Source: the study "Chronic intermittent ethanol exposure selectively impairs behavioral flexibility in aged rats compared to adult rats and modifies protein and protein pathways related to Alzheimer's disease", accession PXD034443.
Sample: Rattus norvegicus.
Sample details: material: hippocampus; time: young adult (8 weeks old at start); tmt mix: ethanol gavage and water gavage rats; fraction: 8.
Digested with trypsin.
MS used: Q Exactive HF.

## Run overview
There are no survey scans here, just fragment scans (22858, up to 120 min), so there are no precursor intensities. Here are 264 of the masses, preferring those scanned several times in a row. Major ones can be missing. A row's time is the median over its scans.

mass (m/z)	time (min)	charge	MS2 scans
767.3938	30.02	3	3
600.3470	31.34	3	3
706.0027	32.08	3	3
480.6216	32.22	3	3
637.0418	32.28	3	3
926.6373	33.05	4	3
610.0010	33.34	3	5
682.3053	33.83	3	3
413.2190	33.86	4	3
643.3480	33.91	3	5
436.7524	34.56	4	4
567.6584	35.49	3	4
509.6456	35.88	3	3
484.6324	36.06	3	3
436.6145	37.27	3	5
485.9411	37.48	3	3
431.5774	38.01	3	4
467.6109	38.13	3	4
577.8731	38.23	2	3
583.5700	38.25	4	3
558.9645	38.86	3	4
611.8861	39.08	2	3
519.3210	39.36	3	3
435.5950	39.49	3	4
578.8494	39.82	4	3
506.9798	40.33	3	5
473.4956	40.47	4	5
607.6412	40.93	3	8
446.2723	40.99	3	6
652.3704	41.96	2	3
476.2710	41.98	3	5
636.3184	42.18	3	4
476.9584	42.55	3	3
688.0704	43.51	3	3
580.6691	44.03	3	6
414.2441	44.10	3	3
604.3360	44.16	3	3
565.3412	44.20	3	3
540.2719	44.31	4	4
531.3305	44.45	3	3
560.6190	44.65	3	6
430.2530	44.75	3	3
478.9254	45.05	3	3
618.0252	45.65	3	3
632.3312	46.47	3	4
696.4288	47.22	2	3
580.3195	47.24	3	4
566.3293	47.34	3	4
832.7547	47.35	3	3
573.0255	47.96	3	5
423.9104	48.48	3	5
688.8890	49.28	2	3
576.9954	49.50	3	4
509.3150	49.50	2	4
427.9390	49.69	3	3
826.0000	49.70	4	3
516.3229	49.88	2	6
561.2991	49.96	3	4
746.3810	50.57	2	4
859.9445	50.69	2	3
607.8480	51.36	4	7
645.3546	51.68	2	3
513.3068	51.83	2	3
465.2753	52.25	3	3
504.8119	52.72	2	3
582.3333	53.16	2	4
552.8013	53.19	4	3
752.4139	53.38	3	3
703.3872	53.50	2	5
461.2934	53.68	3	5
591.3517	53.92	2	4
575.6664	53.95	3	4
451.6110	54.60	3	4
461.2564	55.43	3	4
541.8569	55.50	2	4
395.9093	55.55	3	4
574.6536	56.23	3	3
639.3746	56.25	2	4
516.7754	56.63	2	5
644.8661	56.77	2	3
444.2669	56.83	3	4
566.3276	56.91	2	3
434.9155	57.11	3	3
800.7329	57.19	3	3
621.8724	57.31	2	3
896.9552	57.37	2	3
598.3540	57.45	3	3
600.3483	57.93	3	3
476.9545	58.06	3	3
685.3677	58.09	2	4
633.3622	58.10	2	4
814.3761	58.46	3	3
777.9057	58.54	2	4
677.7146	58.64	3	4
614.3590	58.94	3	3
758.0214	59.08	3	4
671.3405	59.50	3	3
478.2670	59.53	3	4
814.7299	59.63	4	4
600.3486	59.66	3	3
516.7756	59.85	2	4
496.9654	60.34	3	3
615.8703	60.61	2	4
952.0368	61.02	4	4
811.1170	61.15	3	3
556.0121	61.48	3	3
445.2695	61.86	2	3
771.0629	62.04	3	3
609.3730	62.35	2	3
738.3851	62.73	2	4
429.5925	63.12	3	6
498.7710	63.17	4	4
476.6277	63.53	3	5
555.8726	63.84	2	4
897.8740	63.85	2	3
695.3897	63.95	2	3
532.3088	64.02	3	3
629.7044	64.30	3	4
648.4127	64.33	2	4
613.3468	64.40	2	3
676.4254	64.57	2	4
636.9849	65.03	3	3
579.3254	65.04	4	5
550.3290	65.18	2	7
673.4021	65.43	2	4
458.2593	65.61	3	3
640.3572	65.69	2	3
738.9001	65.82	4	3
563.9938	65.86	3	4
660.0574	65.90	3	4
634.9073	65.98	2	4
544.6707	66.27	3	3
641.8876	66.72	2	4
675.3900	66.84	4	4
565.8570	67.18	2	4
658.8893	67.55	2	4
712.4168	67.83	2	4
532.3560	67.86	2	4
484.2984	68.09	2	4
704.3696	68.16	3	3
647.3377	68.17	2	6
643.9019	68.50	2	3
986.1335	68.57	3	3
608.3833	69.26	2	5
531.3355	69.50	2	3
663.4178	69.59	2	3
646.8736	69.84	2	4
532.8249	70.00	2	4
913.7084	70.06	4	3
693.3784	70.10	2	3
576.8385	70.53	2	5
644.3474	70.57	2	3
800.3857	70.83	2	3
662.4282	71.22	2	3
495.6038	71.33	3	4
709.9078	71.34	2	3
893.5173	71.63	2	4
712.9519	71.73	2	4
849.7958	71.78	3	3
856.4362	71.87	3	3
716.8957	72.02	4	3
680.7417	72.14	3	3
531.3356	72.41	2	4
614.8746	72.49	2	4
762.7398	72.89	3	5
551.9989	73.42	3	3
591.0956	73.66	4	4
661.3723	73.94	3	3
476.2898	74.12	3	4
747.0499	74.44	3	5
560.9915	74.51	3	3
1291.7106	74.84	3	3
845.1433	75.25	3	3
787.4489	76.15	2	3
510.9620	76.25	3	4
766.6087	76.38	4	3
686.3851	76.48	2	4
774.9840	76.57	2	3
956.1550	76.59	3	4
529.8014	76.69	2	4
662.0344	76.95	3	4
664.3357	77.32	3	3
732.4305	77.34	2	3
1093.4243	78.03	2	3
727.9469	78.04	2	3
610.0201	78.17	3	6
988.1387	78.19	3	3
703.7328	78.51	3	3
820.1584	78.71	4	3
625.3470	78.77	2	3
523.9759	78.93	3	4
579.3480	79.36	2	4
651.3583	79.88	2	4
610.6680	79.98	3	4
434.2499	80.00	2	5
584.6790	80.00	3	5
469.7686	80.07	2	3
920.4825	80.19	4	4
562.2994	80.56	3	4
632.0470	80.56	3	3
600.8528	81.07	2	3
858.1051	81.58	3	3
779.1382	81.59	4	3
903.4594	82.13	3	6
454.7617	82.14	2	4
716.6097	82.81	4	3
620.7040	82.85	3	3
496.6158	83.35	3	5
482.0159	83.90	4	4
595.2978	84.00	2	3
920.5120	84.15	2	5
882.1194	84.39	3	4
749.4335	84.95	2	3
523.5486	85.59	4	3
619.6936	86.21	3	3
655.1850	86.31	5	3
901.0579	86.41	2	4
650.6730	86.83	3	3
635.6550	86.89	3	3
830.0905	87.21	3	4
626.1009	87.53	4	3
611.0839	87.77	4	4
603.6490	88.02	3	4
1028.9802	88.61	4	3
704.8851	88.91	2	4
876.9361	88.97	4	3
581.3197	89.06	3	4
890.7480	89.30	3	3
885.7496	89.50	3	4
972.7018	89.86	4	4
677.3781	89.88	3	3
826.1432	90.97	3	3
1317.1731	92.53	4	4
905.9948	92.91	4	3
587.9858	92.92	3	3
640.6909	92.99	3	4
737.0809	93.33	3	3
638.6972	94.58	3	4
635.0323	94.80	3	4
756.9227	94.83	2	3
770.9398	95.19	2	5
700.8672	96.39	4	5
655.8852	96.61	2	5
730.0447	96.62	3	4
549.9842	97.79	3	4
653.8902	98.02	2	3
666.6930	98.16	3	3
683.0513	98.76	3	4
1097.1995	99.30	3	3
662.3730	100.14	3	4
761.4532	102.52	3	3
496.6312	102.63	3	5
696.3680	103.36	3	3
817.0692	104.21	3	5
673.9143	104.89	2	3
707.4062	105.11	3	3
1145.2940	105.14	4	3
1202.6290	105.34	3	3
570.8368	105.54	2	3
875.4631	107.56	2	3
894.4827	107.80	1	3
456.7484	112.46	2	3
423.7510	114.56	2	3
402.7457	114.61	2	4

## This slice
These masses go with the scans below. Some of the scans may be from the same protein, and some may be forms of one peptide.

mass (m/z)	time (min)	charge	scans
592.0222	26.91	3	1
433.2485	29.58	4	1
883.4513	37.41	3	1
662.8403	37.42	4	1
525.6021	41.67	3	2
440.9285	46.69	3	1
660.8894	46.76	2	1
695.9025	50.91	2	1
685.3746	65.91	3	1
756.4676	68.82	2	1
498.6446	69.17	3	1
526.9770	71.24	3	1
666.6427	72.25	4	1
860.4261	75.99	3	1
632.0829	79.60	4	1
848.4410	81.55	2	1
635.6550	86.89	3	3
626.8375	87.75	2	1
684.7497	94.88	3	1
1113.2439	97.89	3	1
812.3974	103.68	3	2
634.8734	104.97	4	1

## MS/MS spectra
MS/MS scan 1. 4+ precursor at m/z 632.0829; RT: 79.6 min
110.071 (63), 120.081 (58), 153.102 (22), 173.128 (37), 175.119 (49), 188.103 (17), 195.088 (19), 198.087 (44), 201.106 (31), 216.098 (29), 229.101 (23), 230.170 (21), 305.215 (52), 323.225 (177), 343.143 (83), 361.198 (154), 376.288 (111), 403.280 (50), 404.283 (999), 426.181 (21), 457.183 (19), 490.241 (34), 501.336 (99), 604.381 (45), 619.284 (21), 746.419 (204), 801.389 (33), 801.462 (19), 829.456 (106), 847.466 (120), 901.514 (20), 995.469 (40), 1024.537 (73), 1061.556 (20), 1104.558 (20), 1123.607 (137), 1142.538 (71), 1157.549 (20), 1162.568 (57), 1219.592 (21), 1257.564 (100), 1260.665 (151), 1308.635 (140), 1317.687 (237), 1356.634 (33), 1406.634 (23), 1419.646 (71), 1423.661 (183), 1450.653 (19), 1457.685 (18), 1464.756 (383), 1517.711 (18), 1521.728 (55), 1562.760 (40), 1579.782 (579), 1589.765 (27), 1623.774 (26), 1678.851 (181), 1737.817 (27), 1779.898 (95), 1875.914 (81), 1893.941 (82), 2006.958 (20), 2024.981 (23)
Assignment: unassigned

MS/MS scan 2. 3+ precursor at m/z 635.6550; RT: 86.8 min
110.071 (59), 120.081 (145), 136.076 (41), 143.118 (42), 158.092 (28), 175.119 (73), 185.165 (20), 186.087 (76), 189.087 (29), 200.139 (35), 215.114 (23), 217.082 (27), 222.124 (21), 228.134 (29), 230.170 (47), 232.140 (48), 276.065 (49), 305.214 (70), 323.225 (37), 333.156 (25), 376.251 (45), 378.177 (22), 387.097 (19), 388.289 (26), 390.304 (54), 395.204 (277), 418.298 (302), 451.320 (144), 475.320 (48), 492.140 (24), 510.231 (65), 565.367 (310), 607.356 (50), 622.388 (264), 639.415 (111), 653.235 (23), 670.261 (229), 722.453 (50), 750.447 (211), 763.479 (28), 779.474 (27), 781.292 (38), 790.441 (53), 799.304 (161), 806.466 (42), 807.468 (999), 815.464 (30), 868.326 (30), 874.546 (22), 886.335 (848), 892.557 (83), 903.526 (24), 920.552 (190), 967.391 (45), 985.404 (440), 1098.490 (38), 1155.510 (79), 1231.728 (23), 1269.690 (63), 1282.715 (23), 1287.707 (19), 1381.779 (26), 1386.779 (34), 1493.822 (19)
Assignment: (tmtpro)-LFGQGLVSEC(cam)DYGR [99%]
Marked peaks: imm F at 120.08, imm Y at 136.08, y1-NH3+ at 158.09, y1+ at 175.12, GQ internal at 186.09, SE-CO internal at 189.09, y2-NH3+ at 215.11, SE internal at 217.08, y2+ at 232.14, C(cam)D internal at 276.07, cleaved tag at 305.21, FGQ internal at 333.16, y3-NH3+ at 378.18, a1+ at 390.30, y3+ at 395.20, b1+ at 418.30, SEC(cam)D internal at 492.14, y4+ at 510.23, b2+ at 565.37, b3+ at 622.39, y5-NH3+ at 653.24, y5+ at 670.26, a4+ at 722.45, b4+ at 750.45, a5+ at 779.47, y6-H2O+ at 781.29, b5-NH3+ at 790.44, y6+ at 799.30, b5+ at 807.47, y7-H2O+ at 868.33, y7+ at 886.34, a6+ at 892.56, b6-NH3+ at 903.53, b6+ at 920.55, y8-H2O+ at 967.39, y8+ at 985.40, y9+ at 1098.49, y10+ at 1155.51

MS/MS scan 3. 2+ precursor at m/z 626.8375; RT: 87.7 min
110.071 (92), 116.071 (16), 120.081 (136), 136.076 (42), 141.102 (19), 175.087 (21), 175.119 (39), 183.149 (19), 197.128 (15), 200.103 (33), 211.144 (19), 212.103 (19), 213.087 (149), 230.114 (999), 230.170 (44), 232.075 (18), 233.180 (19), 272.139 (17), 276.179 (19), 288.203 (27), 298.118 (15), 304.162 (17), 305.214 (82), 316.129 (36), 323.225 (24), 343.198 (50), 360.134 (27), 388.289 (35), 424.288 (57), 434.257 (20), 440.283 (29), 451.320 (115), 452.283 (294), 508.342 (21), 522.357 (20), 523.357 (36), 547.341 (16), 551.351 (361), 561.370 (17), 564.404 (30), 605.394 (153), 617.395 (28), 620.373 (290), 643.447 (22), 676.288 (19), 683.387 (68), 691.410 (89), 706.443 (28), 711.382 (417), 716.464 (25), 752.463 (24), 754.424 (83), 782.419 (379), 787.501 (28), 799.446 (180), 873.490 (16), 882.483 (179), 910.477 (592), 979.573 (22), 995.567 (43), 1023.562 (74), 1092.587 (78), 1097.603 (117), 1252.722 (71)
Assignment: (tmtpro)-FVC(cam)AQLPN [98%]
Marked peaks: imm F at 120.08, LP-CO internal at 183.15, AQ internal at 200.10, LP internal at 211.14, y2-H2O+ at 212.10, y2-NH3+ at 213.09, y2+ at 230.11, C(cam)A internal at 232.08, cleaved tag at 305.21, y3+ at 343.20, C(cam)AQ internal at 360.13, a1+ at 424.29, b1+ at 452.28, a2+ at 523.36, b2+ at 551.35, a3+ at 683.39, b3+ at 711.38, a4+ at 754.42, b4+ at 782.42, a5+ at 882.48, b5+ at 910.48, a6+ at 995.57, b6+ at 1023.56

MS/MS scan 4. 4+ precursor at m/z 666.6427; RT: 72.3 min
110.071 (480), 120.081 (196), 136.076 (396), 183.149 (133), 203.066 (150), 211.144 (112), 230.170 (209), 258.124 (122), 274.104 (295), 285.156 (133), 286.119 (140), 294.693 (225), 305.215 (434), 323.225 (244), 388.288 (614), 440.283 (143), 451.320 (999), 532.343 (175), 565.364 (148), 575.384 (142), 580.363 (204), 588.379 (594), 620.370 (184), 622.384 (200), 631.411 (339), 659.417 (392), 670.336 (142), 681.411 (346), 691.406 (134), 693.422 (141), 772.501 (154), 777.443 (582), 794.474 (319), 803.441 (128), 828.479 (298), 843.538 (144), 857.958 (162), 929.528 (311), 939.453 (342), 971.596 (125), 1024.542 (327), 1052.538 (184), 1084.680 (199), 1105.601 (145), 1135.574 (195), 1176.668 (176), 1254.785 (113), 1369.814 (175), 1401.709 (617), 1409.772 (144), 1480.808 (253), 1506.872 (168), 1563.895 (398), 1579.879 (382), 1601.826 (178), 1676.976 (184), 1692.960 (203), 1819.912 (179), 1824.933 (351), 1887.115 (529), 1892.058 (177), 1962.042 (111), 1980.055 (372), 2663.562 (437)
Assignment: SDAAK(tmtpro)PLLGHDAVIQALAHK(tmtpro) [99%]
Marked peaks: imm H at 110.07, PL-CO internal at 183.15, b2+ at 203.07, PL internal at 211.14, b3+ at 274.10, y2++ at 294.69, cleaved tag at 305.22, y1+ at 451.32, AAK(tmtpro) internal at 575.38, y2+ at 588.38, y3+ at 659.42, y4+ at 772.50, b5+ at 777.44, y5+ at 843.54, y6+ at 971.60, y7+ at 1084.68, y9+ at 1254.79, y10+ at 1369.81, b11+ at 1409.77, b12+ at 1480.81, y11+ at 1506.87, y12+ at 1563.90, b13+ at 1579.88, y13+ at 1676.98, b14+ at 1692.96, y15+ at 1887.12, b16+ at 1892.06, prec+ at 2663.56

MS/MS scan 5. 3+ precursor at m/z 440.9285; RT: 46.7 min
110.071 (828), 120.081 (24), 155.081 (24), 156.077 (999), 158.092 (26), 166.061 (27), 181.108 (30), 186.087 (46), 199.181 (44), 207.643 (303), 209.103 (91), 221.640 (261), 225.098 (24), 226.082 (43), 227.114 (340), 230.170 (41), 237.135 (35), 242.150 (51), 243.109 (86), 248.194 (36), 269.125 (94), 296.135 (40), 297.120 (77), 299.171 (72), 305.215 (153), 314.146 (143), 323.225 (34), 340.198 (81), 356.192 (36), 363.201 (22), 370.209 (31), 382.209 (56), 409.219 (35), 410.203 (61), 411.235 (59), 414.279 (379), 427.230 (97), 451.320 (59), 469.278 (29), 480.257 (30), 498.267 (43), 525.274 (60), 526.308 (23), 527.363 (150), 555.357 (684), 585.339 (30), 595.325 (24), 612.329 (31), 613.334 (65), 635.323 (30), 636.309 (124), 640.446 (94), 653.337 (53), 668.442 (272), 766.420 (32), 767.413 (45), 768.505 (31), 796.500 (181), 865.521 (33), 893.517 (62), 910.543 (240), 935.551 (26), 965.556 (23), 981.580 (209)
Assignment: (tmtpro)-HIIQNALAH [99%]
Marked peaks: imm H at 110.07, y1+ at 156.08, NA-CO internal at 158.09, NA internal at 186.09, y2-H2O+ at 209.10, b1++ at 221.64, y2+ at 227.11, IQ internal at 242.15, QN internal at 243.11, NAL internal at 299.17, cleaved tag at 305.22, QNA internal at 314.15, y3+ at 340.20, IQN internal at 356.19, NALA internal at 370.21, y4+ at 411.24, a1+ at 414.28, IQNA internal at 427.23, IIQN internal at 469.28, y5+ at 525.27, a2+ at 527.36, b2+ at 555.36, y6-NH3+ at 636.31, a3+ at 640.45, y6+ at 653.34, b3+ at 668.44, y7+ at 766.42, a4+ at 768.51, b4+ at 796.50, b5-NH3+ at 893.52, b5+ at 910.54, b6+ at 981.58

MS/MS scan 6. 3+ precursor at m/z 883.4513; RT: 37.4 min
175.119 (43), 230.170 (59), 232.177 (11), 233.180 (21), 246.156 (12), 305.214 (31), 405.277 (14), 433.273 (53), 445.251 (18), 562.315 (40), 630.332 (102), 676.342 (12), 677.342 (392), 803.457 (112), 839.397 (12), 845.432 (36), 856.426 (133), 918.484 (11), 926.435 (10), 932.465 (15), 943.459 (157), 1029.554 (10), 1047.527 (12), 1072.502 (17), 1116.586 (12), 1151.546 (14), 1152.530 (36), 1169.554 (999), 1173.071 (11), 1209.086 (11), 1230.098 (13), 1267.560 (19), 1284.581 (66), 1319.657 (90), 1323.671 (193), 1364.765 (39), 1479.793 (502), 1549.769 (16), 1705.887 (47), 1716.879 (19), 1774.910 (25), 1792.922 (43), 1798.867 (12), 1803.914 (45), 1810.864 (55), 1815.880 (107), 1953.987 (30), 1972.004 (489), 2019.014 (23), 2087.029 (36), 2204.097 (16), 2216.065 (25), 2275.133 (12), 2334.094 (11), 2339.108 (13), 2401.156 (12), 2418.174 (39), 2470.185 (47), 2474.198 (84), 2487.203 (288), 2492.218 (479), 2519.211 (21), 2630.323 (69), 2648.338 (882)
Assignment: (tmtpro)-QEDPASK(tmtpro)DPESPEGQAQAR [99%]
Marked peaks: y1+ at 175.12, y2+ at 246.16, cleaved tag at 305.21, a1+ at 405.28, b1+ at 433.27, y4+ at 445.25, b2+ at 562.32, y6+ at 630.33, b3+ at 677.34, PASK(tmtpro)D internal at 803.46, y8-NH3+ at 839.40, b5+ at 845.43, y8+ at 856.43, y9-NH3+ at 926.44, b6+ at 932.47, y9+ at 943.46, y10+ at 1072.50, y11-H2O+ at 1151.55, y11-NH3+ at 1152.53, y11+ at 1169.55, y12-NH3+ at 1267.56, y12+ at 1284.58, b7+ at 1364.77, b8+ at 1479.79, b10+ at 1705.89, y13+ at 1716.88, b11-H2O+ at 1774.91, b11+ at 1792.92, y14+ at 1803.91, y16-H2O+ at 1953.99, y16+ at 1972.00, b13+ at 2019.01, y17+ at 2087.03, b15+ at 2204.10, y18+ at 2216.07, b16+ at 2275.13, prec+ at 2648.34

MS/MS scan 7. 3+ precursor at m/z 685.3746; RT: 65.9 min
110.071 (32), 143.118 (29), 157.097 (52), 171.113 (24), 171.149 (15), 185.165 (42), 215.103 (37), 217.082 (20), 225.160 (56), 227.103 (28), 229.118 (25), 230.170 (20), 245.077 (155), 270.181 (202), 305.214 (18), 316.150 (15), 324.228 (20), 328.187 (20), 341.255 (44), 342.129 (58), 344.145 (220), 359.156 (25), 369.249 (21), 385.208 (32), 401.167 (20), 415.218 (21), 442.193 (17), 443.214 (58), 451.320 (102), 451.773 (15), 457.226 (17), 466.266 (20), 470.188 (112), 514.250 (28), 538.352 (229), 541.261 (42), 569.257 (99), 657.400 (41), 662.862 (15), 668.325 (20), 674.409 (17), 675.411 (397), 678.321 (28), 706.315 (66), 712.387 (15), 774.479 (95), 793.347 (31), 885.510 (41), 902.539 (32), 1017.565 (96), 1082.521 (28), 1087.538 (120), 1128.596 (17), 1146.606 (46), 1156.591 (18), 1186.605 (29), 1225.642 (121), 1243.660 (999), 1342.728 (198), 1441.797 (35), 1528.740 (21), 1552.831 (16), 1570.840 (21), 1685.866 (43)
Assignment: VGLVDEVVPEDQVHSK(tmtpro) [99%]
Marked peaks: imm H at 110.07, GL-CO internal at 143.12, b2+ at 157.10, GL internal at 171.11, VD internal at 215.10, DE-CO internal at 217.08, PE internal at 227.10, EV internal at 229.12, DE internal at 245.08, b3+ at 270.18, cleaved tag at 305.21, LVD internal at 328.19, a4+ at 341.26, PED internal at 342.13, VDE internal at 344.15, b4+ at 369.25, GLVD internal at 385.21, VDEV internal at 443.21, y1+ at 451.32, y5++ at 451.77, LVDE internal at 457.23, b5-H2O+ at 466.27, PEDQ internal at 470.19, y2+ at 538.35, PEDQV internal at 569.26, y3-H2O+ at 657.40, y9-H2O++ at 662.86, y3+ at 675.41, PEDQVH internal at 706.32, b7+ at 712.39, y4+ at 774.48, y5-NH3+ at 885.51, y5+ at 902.54, y6+ at 1017.57, y7-H2O+ at 1128.60, y7+ at 1146.61, y8-H2O+ at 1225.64, y8+ at 1243.66, y9+ at 1342.73, y10+ at 1441.80, y11-H2O+ at 1552.83, y11+ at 1570.84, y12+ at 1685.87

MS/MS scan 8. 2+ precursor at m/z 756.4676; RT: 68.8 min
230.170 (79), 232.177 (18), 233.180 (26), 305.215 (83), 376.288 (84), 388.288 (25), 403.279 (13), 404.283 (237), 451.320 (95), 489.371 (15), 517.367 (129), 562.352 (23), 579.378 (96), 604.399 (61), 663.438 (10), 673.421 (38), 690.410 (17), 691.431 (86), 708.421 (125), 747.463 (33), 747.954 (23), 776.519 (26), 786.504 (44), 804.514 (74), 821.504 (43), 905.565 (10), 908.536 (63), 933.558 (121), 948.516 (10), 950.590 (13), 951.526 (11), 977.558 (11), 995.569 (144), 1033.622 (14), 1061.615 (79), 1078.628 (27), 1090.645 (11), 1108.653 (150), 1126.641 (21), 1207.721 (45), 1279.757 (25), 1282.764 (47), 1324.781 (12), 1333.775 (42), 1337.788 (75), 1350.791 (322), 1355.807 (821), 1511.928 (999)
Assignment: (tmtpro)-VISSIEQK(tmtpro) [70%]; alternatively (tmtpro)-VLSSIEQK(tmtpro) [30%]
Marked peaks (best match): cleaved tag at 305.22, a1+ at 376.29, b1+ at 404.28, y1+ at 451.32, a2+ at 489.37, b2+ at 517.37, y2-NH3+ at 562.35, y2+ at 579.38, b3+ at 604.40, a4+ at 663.44, b4-H2O+ at 673.42, y3-H2O+ at 690.41, b4+ at 691.43, y3+ at 708.42, prec-H2O++ at 747.46, prec-NH3++ at 747.95, a5+ at 776.52, b5-H2O+ at 786.50, b5+ at 804.51, y4+ at 821.50, a6+ at 905.57, y5+ at 908.54, b6+ at 933.56, y6-H2O+ at 977.56, y6+ at 995.57, a7+ at 1033.62, b7+ at 1061.62, y7-H2O+ at 1090.65, y7+ at 1108.65, prec+ at 1511.93

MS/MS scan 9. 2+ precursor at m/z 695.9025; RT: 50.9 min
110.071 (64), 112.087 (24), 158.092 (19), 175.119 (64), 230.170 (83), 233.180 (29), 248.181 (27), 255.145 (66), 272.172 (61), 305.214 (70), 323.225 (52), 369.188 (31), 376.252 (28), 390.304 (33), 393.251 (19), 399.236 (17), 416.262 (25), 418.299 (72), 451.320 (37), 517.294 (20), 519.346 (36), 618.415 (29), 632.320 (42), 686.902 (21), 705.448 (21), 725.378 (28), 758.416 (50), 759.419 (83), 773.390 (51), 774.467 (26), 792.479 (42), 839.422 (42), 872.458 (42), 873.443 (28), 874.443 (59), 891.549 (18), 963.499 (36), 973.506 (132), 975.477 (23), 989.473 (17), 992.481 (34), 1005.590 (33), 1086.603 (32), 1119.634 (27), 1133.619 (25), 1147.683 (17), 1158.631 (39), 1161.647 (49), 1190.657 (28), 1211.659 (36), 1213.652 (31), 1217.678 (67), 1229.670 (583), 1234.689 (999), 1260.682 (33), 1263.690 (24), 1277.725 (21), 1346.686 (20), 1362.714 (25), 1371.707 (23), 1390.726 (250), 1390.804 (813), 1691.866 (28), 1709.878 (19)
Assignment: (tmtpro)-LTVSSVNNPR [99%]
Marked peaks: imm R-NH3 at 112.09, y1-NH3+ at 158.09, y1+ at 175.12, y2-NH3+ at 255.15, y2+ at 272.17, cleaved tag at 305.21, y3-NH3+ at 369.19, a1+ at 390.30, b1+ at 418.30, b2+ at 519.35, b3+ at 618.42, prec-H2O++ at 686.90, b4+ at 705.45, y7+ at 773.39, b5-H2O+ at 774.47, b5+ at 792.48, y8+ at 872.46, b6+ at 891.55, y9+ at 973.51, b7+ at 1005.59, b8+ at 1119.63, prec+ at 1390.80

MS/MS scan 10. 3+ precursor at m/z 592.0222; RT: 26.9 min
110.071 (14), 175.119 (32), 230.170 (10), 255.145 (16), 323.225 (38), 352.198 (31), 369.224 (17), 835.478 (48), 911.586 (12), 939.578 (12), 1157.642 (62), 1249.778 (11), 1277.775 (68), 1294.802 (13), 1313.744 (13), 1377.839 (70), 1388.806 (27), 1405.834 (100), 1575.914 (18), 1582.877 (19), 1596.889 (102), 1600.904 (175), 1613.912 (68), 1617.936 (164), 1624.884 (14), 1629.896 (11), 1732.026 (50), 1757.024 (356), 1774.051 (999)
Assignment: (tmtpro)-RRPPQPIQQPPR [99%]
Marked peaks: y1+ at 175.12, y2-NH3+ at 255.15, y3-NH3+ at 352.20, y3+ at 369.22, y7+ at 835.48, a5+ at 911.59, b5+ at 939.58, y10+ at 1157.64, a8+ at 1249.78, b8+ at 1277.78, y11+ at 1313.74, a9+ at 1377.84, b9-NH3+ at 1388.81, b9+ at 1405.83, prec+ at 1774.05

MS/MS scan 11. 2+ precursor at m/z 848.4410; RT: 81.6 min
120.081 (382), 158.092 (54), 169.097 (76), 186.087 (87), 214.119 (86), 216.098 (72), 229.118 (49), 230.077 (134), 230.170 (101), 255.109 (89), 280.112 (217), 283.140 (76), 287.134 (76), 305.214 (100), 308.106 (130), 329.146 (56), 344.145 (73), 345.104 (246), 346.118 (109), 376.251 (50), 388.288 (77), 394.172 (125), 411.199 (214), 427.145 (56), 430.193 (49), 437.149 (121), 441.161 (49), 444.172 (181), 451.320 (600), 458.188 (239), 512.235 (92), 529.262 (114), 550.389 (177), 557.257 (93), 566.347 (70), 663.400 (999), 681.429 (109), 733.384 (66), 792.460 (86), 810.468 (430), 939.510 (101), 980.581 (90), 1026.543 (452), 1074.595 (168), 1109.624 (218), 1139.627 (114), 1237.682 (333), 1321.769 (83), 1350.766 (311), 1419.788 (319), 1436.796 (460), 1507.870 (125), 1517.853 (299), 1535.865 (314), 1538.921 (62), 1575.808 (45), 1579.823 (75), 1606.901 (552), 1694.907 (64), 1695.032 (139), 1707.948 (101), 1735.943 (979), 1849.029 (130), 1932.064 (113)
Assignment: VNDDLISEFPDK(tmtpro) [99%]
Marked peaks: imm F at 120.08, b2+ at 214.12, cleaved tag at 305.21, b3+ at 329.15, DDL internal at 344.15, NDD internal at 345.10, b4-NH3+ at 427.15, b4+ at 444.17, y1+ at 451.32, NDDL internal at 458.19, a5+ at 529.26, b5+ at 557.26, y2+ at 566.35, y3+ at 663.40, y4-H2O+ at 792.46, y4+ at 810.47, y5+ at 939.51, y6+ at 1026.54, y7+ at 1139.63

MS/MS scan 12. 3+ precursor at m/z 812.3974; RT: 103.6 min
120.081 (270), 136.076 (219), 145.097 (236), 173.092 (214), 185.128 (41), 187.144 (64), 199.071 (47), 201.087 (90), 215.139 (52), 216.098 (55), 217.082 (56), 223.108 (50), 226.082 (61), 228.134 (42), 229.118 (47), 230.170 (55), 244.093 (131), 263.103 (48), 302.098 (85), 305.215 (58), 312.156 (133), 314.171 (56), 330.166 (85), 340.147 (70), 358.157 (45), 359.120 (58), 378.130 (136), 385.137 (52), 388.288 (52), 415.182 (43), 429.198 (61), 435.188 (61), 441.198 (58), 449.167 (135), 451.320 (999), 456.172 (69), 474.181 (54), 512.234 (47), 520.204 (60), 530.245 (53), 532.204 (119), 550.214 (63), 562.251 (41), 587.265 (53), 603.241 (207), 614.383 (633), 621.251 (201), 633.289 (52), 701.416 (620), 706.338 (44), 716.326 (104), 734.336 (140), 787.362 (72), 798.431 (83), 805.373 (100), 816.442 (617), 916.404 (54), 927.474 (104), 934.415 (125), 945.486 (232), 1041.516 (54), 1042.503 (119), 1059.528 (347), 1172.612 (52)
Assignment: TAFDDAIAELDTLNEDSYK(tmtpro) [99%]
Marked peaks: imm F at 120.08, imm Y at 136.08, a2+ at 145.10, b2+ at 173.09, AI internal at 185.13, TL-CO internal at 187.14, DT-H2O internal at 199.07, AE internal at 201.09, TL internal at 215.14, NE-CO internal at 216.10, DT internal at 217.08, NE-H2O internal at 226.08, LN internal at 228.13, LD internal at 229.12, NE internal at 244.09, FD internal at 263.10, DDA internal at 302.10, cleaved tag at 305.22, LDT-H2O internal at 312.16, IAE internal at 314.17, LDT internal at 330.17, NED internal at 359.12, FDD internal at 378.13, DDAI internal at 415.18, AELD internal at 429.20, b4+ at 435.19, AFDD internal at 449.17, y1+ at 451.32, b5-H2O+ at 532.20, b5+ at 550.21, b6-H2O+ at 603.24, y2+ at 614.38, b6+ at 621.25, y3+ at 701.42, a7+ at 706.34, b7-H2O+ at 716.33, b7+ at 734.34, b8-H2O+ at 787.36, y4-H2O+ at 798.43, b8+ at 805.37, y4+ at 816.44, b9-H2O+ at 916.40, y5-H2O+ at 927.47, b9+ at 934.42, y5+ at 945.49, y6-H2O+ at 1041.52, y6-NH3+ at 1042.50, y6+ at 1059.53, y7+ at 1172.61

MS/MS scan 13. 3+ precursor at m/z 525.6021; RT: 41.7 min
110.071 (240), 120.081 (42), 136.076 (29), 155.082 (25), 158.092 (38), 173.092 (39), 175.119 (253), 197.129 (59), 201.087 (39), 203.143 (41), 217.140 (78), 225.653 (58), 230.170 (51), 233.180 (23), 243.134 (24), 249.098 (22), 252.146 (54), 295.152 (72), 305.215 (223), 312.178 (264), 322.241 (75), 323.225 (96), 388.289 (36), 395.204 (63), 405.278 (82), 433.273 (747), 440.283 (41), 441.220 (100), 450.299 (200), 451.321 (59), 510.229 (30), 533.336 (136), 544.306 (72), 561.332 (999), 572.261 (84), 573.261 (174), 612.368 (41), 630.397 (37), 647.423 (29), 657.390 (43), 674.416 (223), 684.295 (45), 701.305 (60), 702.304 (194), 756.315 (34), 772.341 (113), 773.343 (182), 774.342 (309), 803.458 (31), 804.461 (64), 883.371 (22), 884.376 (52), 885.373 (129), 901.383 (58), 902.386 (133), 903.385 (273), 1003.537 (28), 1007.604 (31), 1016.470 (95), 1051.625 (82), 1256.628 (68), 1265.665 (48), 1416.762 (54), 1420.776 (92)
Assignment: (tmtpro)-QQLEAEMEHR [99%]
Marked peaks: imm H at 110.07, y1-NH3+ at 158.09, EA-CO internal at 173.09, y1+ at 175.12, EA internal at 201.09, LE internal at 243.13, y2-NH3+ at 295.15, cleaved tag at 305.22, y2+ at 312.18, a1+ at 405.28, b1+ at 433.27, y3+ at 441.22, a2+ at 533.34, b2-NH3+ at 544.31, b2+ at 561.33, y4+ at 572.26, b3-NH3+ at 657.39, b3+ at 674.42, y5+ at 701.31, y6+ at 772.34, b4+ at 803.46, y7-H2O+ at 883.37, y7+ at 901.38, b6+ at 1003.54

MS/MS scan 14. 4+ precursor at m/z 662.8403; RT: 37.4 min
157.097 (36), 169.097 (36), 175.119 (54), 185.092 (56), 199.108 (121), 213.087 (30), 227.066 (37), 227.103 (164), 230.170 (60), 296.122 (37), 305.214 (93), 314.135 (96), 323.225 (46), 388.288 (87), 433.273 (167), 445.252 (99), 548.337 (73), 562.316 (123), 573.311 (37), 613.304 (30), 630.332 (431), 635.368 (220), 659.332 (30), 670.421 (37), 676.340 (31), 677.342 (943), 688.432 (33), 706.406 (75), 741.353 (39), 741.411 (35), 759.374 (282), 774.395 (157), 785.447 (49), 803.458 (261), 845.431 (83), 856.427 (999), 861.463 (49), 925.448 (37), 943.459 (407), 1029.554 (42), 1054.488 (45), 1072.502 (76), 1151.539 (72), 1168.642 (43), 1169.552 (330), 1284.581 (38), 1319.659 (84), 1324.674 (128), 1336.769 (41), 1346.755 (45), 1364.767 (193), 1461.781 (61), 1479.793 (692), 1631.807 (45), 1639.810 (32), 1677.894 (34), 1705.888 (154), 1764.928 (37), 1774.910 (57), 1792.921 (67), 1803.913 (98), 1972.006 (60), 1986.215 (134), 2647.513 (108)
Same neutral mass as scan 6, in a different charge state and at about the same time. Recurring here: that scan's y6+, y8+, y9+, y10+, y11+, y12+, y14+ and y16+.
Assignment: (tmtpro)-QEDPASK(tmtpro)DPESPEGQAQAR [99%]
Marked peaks: SP-CO internal at 157.10, PA internal at 169.10, y1+ at 175.12, SP internal at 185.09, PE-CO internal at 199.11, DP internal at 213.09, PE internal at 227.10, PES-H2O internal at 296.12, cleaved tag at 305.21, PES internal at 314.14, b1+ at 433.27, y4+ at 445.25, K(tmtpro)D internal at 548.34, b2+ at 562.32, y5+ at 573.31, y6-NH3+ at 613.30, y6+ at 630.33, SK(tmtpro)D internal at 635.37, b3-H2O+ at 659.33, b3+ at 677.34, PASK(tmtpro) internal at 688.43, ASK(tmtpro)D internal at 706.41, y7+ at 759.37, b4+ at 774.40, PASK(tmtpro)D internal at 803.46, b5+ at 845.43, y8+ at 856.43, y9-H2O+ at 925.45, y9+ at 943.46, y10-H2O+ at 1054.49, y10+ at 1072.50, y11-H2O+ at 1151.54, y11+ at 1169.55, y12+ at 1284.58, prec++ at 1324.67, a7+ at 1336.77, b7-H2O+ at 1346.76, b7+ at 1364.77, b8-H2O+ at 1461.78, b8+ at 1479.79, a10+ at 1677.89, b10+ at 1705.89, a11+ at 1764.93, b11-H2O+ at 1774.91, b11+ at 1792.92, y14+ at 1803.91, y16+ at 1972.01

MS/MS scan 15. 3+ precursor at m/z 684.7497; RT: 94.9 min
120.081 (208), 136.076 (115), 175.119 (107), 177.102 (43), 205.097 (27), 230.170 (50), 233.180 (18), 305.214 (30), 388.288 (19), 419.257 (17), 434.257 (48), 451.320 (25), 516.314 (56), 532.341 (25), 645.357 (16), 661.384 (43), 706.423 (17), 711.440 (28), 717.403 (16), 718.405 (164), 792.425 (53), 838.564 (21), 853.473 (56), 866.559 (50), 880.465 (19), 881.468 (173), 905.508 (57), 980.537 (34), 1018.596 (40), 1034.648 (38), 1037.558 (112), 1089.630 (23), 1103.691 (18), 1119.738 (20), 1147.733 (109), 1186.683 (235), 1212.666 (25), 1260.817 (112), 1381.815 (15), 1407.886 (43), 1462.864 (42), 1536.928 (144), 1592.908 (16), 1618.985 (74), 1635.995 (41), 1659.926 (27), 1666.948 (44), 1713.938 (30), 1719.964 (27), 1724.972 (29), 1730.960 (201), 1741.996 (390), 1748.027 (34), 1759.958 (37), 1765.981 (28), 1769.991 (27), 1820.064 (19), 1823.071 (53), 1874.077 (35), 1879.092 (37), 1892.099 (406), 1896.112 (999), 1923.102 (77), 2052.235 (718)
Assignment: (tmtpro)-EK(tmtpro)PALIFEVLER [99%]
Marked peaks: imm F at 120.08, y1+ at 175.12, cleaved tag at 305.21, b1+ at 434.26, y4+ at 516.31, y5+ at 645.36, y6+ at 792.43, a2+ at 838.56, b2+ at 866.56, y7+ at 905.51, y8+ at 1018.60, b4+ at 1034.65, y9+ at 1089.63, a5+ at 1119.74, b5+ at 1147.73, y10+ at 1186.68, b6+ at 1260.82, b7+ at 1407.89, b8+ at 1536.93, y11+ at 1618.99, b9+ at 1636.00, prec+ at 2052.24

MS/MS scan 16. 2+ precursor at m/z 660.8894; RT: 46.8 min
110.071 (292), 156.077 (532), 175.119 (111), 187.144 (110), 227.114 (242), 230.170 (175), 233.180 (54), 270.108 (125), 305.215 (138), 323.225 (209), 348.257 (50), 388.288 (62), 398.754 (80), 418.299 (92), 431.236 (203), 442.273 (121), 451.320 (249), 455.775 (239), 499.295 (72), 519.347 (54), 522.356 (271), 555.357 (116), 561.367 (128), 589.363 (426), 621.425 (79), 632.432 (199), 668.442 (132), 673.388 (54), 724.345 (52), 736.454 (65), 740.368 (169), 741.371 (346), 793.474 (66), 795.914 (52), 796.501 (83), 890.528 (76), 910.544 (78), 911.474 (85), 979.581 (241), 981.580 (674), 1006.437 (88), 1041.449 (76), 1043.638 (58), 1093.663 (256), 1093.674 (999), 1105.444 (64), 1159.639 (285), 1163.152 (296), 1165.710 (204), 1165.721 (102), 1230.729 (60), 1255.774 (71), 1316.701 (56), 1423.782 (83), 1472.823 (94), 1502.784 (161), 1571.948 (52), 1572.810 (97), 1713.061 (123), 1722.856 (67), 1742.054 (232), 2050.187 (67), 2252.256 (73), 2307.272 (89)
The same neutral mass as scan 5, at another charge and at about the same time. The peaks in common include that scan's b2+, b3+, b4+, b5+, b6+, y1+ and y2+.
Assignment: (tmtpro)-HIIQNALAH [99%]
Marked peaks: imm H at 110.07, y1+ at 156.08, y2+ at 227.11, cleaved tag at 305.22, b4++ at 398.75, b1+ at 442.27, b5++ at 455.78, b2+ at 555.36, b3+ at 668.44, b4+ at 796.50, b5+ at 910.54, b6+ at 981.58, b8+ at 1165.71

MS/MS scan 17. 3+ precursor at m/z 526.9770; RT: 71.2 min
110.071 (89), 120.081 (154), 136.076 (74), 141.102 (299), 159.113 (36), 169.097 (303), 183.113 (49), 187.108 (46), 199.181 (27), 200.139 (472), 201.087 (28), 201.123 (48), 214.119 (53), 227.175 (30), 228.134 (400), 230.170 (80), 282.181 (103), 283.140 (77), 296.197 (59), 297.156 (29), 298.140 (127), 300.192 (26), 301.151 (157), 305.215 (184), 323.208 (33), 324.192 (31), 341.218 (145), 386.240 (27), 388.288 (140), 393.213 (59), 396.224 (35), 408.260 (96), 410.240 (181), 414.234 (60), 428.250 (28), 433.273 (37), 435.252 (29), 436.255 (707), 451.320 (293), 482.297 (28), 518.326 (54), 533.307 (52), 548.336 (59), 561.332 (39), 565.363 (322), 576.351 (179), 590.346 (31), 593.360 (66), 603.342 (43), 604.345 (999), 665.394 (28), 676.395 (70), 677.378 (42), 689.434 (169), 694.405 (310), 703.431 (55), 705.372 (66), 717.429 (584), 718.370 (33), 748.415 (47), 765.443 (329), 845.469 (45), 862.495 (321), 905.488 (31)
Assignment: (tmtpro)-MPALPAENK(tmtpro) [99%]
Marked peaks: PA-CO internal at 141.10, PA internal at 169.10, AE internal at 201.09, PAL internal at 282.18, PAE internal at 298.14, cleaved tag at 305.22, a1+ at 408.26, b1+ at 436.26, y1+ at 451.32, b2+ at 533.31, y2-NH3+ at 548.34, y2+ at 565.36, a3+ at 576.35, b3+ at 604.35, y3-H2O+ at 676.40, y3-NH3+ at 677.38, a4+ at 689.43, y3+ at 694.41, b4+ at 717.43, y4-NH3+ at 748.42, y4+ at 765.44, y5-NH3+ at 845.47, y5+ at 862.50

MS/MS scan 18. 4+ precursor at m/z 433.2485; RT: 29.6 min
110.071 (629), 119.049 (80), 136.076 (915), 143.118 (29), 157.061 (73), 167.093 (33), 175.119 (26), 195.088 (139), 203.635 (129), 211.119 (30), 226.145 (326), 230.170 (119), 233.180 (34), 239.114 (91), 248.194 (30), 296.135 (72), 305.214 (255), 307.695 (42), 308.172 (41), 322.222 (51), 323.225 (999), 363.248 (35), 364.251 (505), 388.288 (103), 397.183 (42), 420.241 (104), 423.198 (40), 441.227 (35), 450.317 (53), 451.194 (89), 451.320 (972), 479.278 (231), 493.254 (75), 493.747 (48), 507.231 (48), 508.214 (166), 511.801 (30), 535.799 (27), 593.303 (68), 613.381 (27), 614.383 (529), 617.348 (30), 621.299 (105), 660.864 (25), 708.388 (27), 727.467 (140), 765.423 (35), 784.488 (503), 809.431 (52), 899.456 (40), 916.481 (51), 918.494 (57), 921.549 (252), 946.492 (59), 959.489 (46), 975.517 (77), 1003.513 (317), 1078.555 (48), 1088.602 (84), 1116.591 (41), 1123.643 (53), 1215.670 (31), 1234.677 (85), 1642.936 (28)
Assignment: (tmtpro)-SSQTTHGLYK(tmtpro) [99%]
Marked peaks: imm H at 110.07, imm Y at 136.08, HG-CO internal at 167.09, HG internal at 195.09, TH-CO internal at 211.12, TH internal at 239.11, THG internal at 296.14, cleaved tag at 305.21, y2++ at 307.70, HGL internal at 308.17, a1+ at 364.25, TTHG internal at 397.18, y1+ at 451.32, b2+ at 479.28, b7-H2O++ at 493.25, b7-NH3++ at 493.75, y6++ at 511.80, y2+ at 614.38, y8-H2O++ at 617.35, y9-H2O++ at 660.86, b4+ at 708.39, y3+ at 727.47, y4+ at 784.49, b5+ at 809.43, a6+ at 918.49, y5+ at 921.55, b6+ at 946.49, a7+ at 975.52, b7+ at 1003.51, a8+ at 1088.60, b8+ at 1116.59, y7+ at 1123.64, y8-NH3+ at 1234.68

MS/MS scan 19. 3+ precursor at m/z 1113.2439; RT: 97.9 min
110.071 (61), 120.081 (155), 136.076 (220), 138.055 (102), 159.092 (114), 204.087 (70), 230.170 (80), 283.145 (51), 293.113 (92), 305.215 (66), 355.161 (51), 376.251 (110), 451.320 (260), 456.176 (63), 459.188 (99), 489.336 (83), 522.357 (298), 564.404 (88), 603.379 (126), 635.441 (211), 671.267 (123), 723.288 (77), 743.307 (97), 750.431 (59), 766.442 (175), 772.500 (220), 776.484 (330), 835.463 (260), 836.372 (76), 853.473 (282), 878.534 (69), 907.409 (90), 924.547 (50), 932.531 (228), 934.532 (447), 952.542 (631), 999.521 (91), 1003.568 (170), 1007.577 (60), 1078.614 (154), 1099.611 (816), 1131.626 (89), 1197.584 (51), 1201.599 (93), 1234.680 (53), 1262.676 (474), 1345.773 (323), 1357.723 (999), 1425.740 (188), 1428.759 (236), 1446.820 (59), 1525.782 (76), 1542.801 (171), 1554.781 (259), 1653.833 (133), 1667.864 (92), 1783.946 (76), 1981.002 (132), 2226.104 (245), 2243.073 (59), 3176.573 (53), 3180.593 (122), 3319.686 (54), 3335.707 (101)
Assignment: (tmtpro)-ALNYSVFYYEIQNAPEQAC(cam)HLAK(tmtpro) [99%]
Marked peaks: imm H at 110.07, imm F at 120.08, imm Y at 136.08, YE internal at 293.11, cleaved tag at 305.22, PEQ internal at 355.16, b1+ at 376.25, y1+ at 451.32, YYE internal at 456.18, b2+ at 489.34, y2+ at 522.36, b3+ at 603.38, y3+ at 635.44, PEQAC(cam)H internal at 723.29, b4+ at 766.44, y4+ at 772.50, b5-H2O+ at 835.46, b5+ at 853.47, a6+ at 924.55, y5+ at 932.53, b6-H2O+ at 934.53, b6+ at 952.54, y6+ at 1003.57, b7+ at 1099.61, y7+ at 1131.63, a8+ at 1234.68, b8+ at 1262.68, y9+ at 1357.72, b9+ at 1425.74, y10+ at 1428.76, y11-NH3+ at 1525.78, y11+ at 1542.80, b10+ at 1554.78, y12-NH3+ at 1653.83, b11+ at 1667.86, y13+ at 1783.95, b14+ at 1981.00

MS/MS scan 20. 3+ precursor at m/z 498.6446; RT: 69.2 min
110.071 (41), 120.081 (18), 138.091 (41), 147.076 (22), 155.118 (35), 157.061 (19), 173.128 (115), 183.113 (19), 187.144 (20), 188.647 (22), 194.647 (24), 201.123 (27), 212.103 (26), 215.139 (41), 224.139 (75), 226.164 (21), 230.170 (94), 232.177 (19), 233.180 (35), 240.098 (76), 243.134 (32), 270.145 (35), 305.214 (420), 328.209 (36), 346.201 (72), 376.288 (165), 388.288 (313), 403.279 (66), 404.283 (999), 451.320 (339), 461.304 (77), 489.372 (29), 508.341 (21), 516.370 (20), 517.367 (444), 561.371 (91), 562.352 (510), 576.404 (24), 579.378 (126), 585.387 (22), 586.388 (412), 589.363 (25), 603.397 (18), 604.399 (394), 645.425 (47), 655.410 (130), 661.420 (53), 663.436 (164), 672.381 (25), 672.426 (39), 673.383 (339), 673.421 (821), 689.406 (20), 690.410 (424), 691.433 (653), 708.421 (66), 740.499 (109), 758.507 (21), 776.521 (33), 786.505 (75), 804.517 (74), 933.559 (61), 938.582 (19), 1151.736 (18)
Assignment: (tmtpro)-VISSIE(-h2o)QK(tmtpro) [70%]; alternatively (tmtpro)-VISS(-h2o)IEQK(tmtpro) [15%]
Marked peaks (best match): IS-CO internal at 173.13, IS-H2O internal at 183.11, IS internal at 201.12, E(-h2o)Q-CO internal at 212.10, y1++ at 226.16, E(-h2o)Q internal at 240.10, cleaved tag at 305.21, a1+ at 376.29, b1+ at 404.28, y1+ at 451.32, a2+ at 489.37, b2+ at 517.37, y2-H2O+ at 561.37, y2-NH3+ at 562.35, a3+ at 576.40, y2+ at 579.38, b3-H2O+ at 586.39, b3+ at 604.40, a4+ at 663.44, y3-NH3+ at 673.38, b4-H2O+ at 673.42, y3+ at 690.41, b4+ at 691.43, a5+ at 776.52, b5-H2O+ at 786.51, b5+ at 804.52

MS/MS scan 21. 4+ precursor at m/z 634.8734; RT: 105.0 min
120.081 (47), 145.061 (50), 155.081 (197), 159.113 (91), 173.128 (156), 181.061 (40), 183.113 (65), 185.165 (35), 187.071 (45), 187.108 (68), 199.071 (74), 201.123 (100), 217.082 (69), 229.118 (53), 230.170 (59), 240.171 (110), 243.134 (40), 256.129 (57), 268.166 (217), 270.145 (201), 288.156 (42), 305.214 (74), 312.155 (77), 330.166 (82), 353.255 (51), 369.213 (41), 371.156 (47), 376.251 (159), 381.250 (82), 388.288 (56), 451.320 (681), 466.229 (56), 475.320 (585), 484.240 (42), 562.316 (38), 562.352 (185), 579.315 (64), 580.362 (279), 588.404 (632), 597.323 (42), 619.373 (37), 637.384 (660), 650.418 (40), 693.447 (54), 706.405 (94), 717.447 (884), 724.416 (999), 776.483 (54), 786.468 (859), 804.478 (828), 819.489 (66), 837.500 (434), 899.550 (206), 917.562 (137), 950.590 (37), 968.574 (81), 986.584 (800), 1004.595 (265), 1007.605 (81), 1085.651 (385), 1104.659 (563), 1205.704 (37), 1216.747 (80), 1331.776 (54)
Assignment: (tmtpro)-AVLESISVIDTPGILSGEK(tmtpro) [99%]
Marked peaks: SG internal at 145.06, PG internal at 155.08, SV-CO internal at 159.11, SI-CO internal at 173.13, SI-H2O internal at 183.11, GE internal at 187.07, SV internal at 187.11, ES-H2O internal at 199.07, SI internal at 201.12, ES internal at 217.08, ID internal at 229.12, LE internal at 243.13, TPG internal at 256.13, PGI internal at 268.17, SIS-H2O internal at 270.15, SIS internal at 288.16, cleaved tag at 305.21, LES-H2O internal at 312.16, LES internal at 330.17, TPGI internal at 369.21, DTPG internal at 371.16, b1+ at 376.25, PGIL internal at 381.25, y1+ at 451.32, b2+ at 475.32, y2-H2O+ at 562.35, y2+ at 580.36, b3+ at 588.40, y3-H2O+ at 619.37, y3+ at 637.38, y4-H2O+ at 706.41, b4+ at 717.45, y4+ at 724.42, a5+ at 776.48, b5-H2O+ at 786.47, b5+ at 804.48, y5-H2O+ at 819.49, y5+ at 837.50, b6-H2O+ at 899.55, b6+ at 917.56, y6+ at 950.59, b7-H2O+ at 986.58, b7+ at 1004.60, y7+ at 1007.61, b8-H2O+ at 1085.65, y8+ at 1104.66, y9+ at 1205.70, b9+ at 1216.75, b10+ at 1331.78

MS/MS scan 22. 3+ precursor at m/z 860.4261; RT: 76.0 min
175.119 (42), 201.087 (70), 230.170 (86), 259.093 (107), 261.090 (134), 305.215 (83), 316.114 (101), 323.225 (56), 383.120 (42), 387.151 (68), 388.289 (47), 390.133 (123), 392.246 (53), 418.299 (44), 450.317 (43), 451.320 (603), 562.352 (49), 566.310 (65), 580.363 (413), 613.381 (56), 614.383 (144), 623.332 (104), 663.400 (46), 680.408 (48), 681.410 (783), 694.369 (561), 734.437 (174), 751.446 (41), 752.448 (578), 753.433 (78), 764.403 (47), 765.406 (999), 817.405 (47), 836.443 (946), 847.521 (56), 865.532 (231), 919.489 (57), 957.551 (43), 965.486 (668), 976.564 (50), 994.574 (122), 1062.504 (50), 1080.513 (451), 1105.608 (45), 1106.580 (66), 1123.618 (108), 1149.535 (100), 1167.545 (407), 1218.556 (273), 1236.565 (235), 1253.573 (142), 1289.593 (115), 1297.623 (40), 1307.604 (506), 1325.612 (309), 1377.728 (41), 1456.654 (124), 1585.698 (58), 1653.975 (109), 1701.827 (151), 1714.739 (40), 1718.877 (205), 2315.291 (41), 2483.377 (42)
Assignment: (tmtpro)-SSSGAAAEDSSAMEELATEK(tmtpro) [99%]
Marked peaks: AE internal at 201.09, EE internal at 259.09, ME internal at 261.09, cleaved tag at 305.22, AED internal at 316.11, AAED internal at 387.15, MEE internal at 390.13, b1+ at 392.25, y1+ at 451.32, y2-H2O+ at 562.35, b3+ at 566.31, y2+ at 580.36, b4+ at 623.33, y3-H2O+ at 663.40, y3+ at 681.41, b5+ at 694.37, y4-H2O+ at 734.44, y4+ at 752.45, b6+ at 765.41, b7+ at 836.44, y5-H2O+ at 847.52, y5+ at 865.53, b8+ at 965.49, y6-H2O+ at 976.56, y6+ at 994.57, b9-H2O+ at 1062.50, b9+ at 1080.51, y7-H2O+ at 1105.61, y7-NH3+ at 1106.58, y7+ at 1123.62, b10-H2O+ at 1149.54, b10+ at 1167.55, b11-H2O+ at 1236.57, a12+ at 1297.62, b12-H2O+ at 1307.60, b12+ at 1325.61, b13+ at 1456.65, b14+ at 1585.70, b15+ at 1714.74

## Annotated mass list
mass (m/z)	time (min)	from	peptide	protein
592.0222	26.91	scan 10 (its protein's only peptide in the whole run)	(tmtpro)-RRPPQPIQQPPR	Adam10 (rests on one peptide)
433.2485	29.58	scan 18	(tmtpro)-SSQTTHGLYK(tmtpro)	Pgbd5
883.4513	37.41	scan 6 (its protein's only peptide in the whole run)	(tmtpro)-QEDPASK(tmtpro)DPESPEGQAQAR	Palm3 (rests on one peptide)
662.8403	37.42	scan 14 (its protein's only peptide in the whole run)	(tmtpro)-QEDPASK(tmtpro)DPESPEGQAQAR	Palm3 (rests on one peptide)
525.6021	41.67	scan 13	(tmtpro)-QQLEAEMEHR	Camsap2
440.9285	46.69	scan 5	(tmtpro)-HIIQNALAH	Camsap2
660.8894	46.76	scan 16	(tmtpro)-HIIQNALAH	Camsap2
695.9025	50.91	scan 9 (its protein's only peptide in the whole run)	(tmtpro)-LTVSSVNNPR	Patl1 (rests on one peptide)
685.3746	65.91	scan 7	VGLVDEVVPEDQVHSK(tmtpro)	Eci1
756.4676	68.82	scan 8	(tmtpro)-VISSIEQK(tmtpro) (I or L uncertain)	Ywhag (or a close relative)
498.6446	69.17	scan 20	(tmtpro)-VISSIE(-h2o)QK(tmtpro) (site uncertain)	Ywhag (or a close relative)
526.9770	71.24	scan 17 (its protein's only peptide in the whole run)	(tmtpro)-MPALPAENK(tmtpro)	Cep41 (rests on one peptide)
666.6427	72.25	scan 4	SDAAK(tmtpro)PLLGHDAVIQALAHK(tmtpro)	Camsap2
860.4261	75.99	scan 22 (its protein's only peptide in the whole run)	(tmtpro)-SSSGAAAEDSSAMEELATEK(tmtpro)	Slc9a7 (rests on one peptide)
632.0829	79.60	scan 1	not assigned	-
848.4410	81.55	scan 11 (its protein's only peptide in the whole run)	VNDDLISEFPDK(tmtpro)	Dlg1 (rests on one peptide)
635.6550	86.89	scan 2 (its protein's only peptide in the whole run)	(tmtpro)-LFGQGLVSEC(cam)DYGR	Cyp46a1 (rests on one peptide)
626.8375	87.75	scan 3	(tmtpro)-FVC(cam)AQLPN	Ehd3
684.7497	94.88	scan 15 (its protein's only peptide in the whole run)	(tmtpro)-EK(tmtpro)PALIFEVLER	Rpap3 (rests on one peptide)
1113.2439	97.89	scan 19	(tmtpro)-ALNYSVFYYEIQNAPEQAC(cam)HLAK(tmtpro)	Ywhag
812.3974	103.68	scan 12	TAFDDAIAELDTLNEDSYK(tmtpro)	Ywhag
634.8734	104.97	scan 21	(tmtpro)-AVLESISVIDTPGILSGEK(tmtpro)	Ehd3

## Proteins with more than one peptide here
- Scans 3 and 21: 2 peptides of EH domain-containing protein 3 (Ehd3, Q8R491). These scans cover residues 136-162 of its 535 residues.
- Scans 4, 5, 13 and 16: 3 peptides of Calmodulin-regulated spectrin-associated protein 2 (Camsap2, D4AEC2). These scans cover residues 91-110, 1179-1188 and 1344-1352 of its 1470 residues.
- Scans 8, 12, 19 and 20: 3 peptides of 14-3-3 protein gamma (Ywhag, P61983). These scans cover residues 62-69 and 176-217 of its 247 residues. 1 of the peptides could also come from a close relative.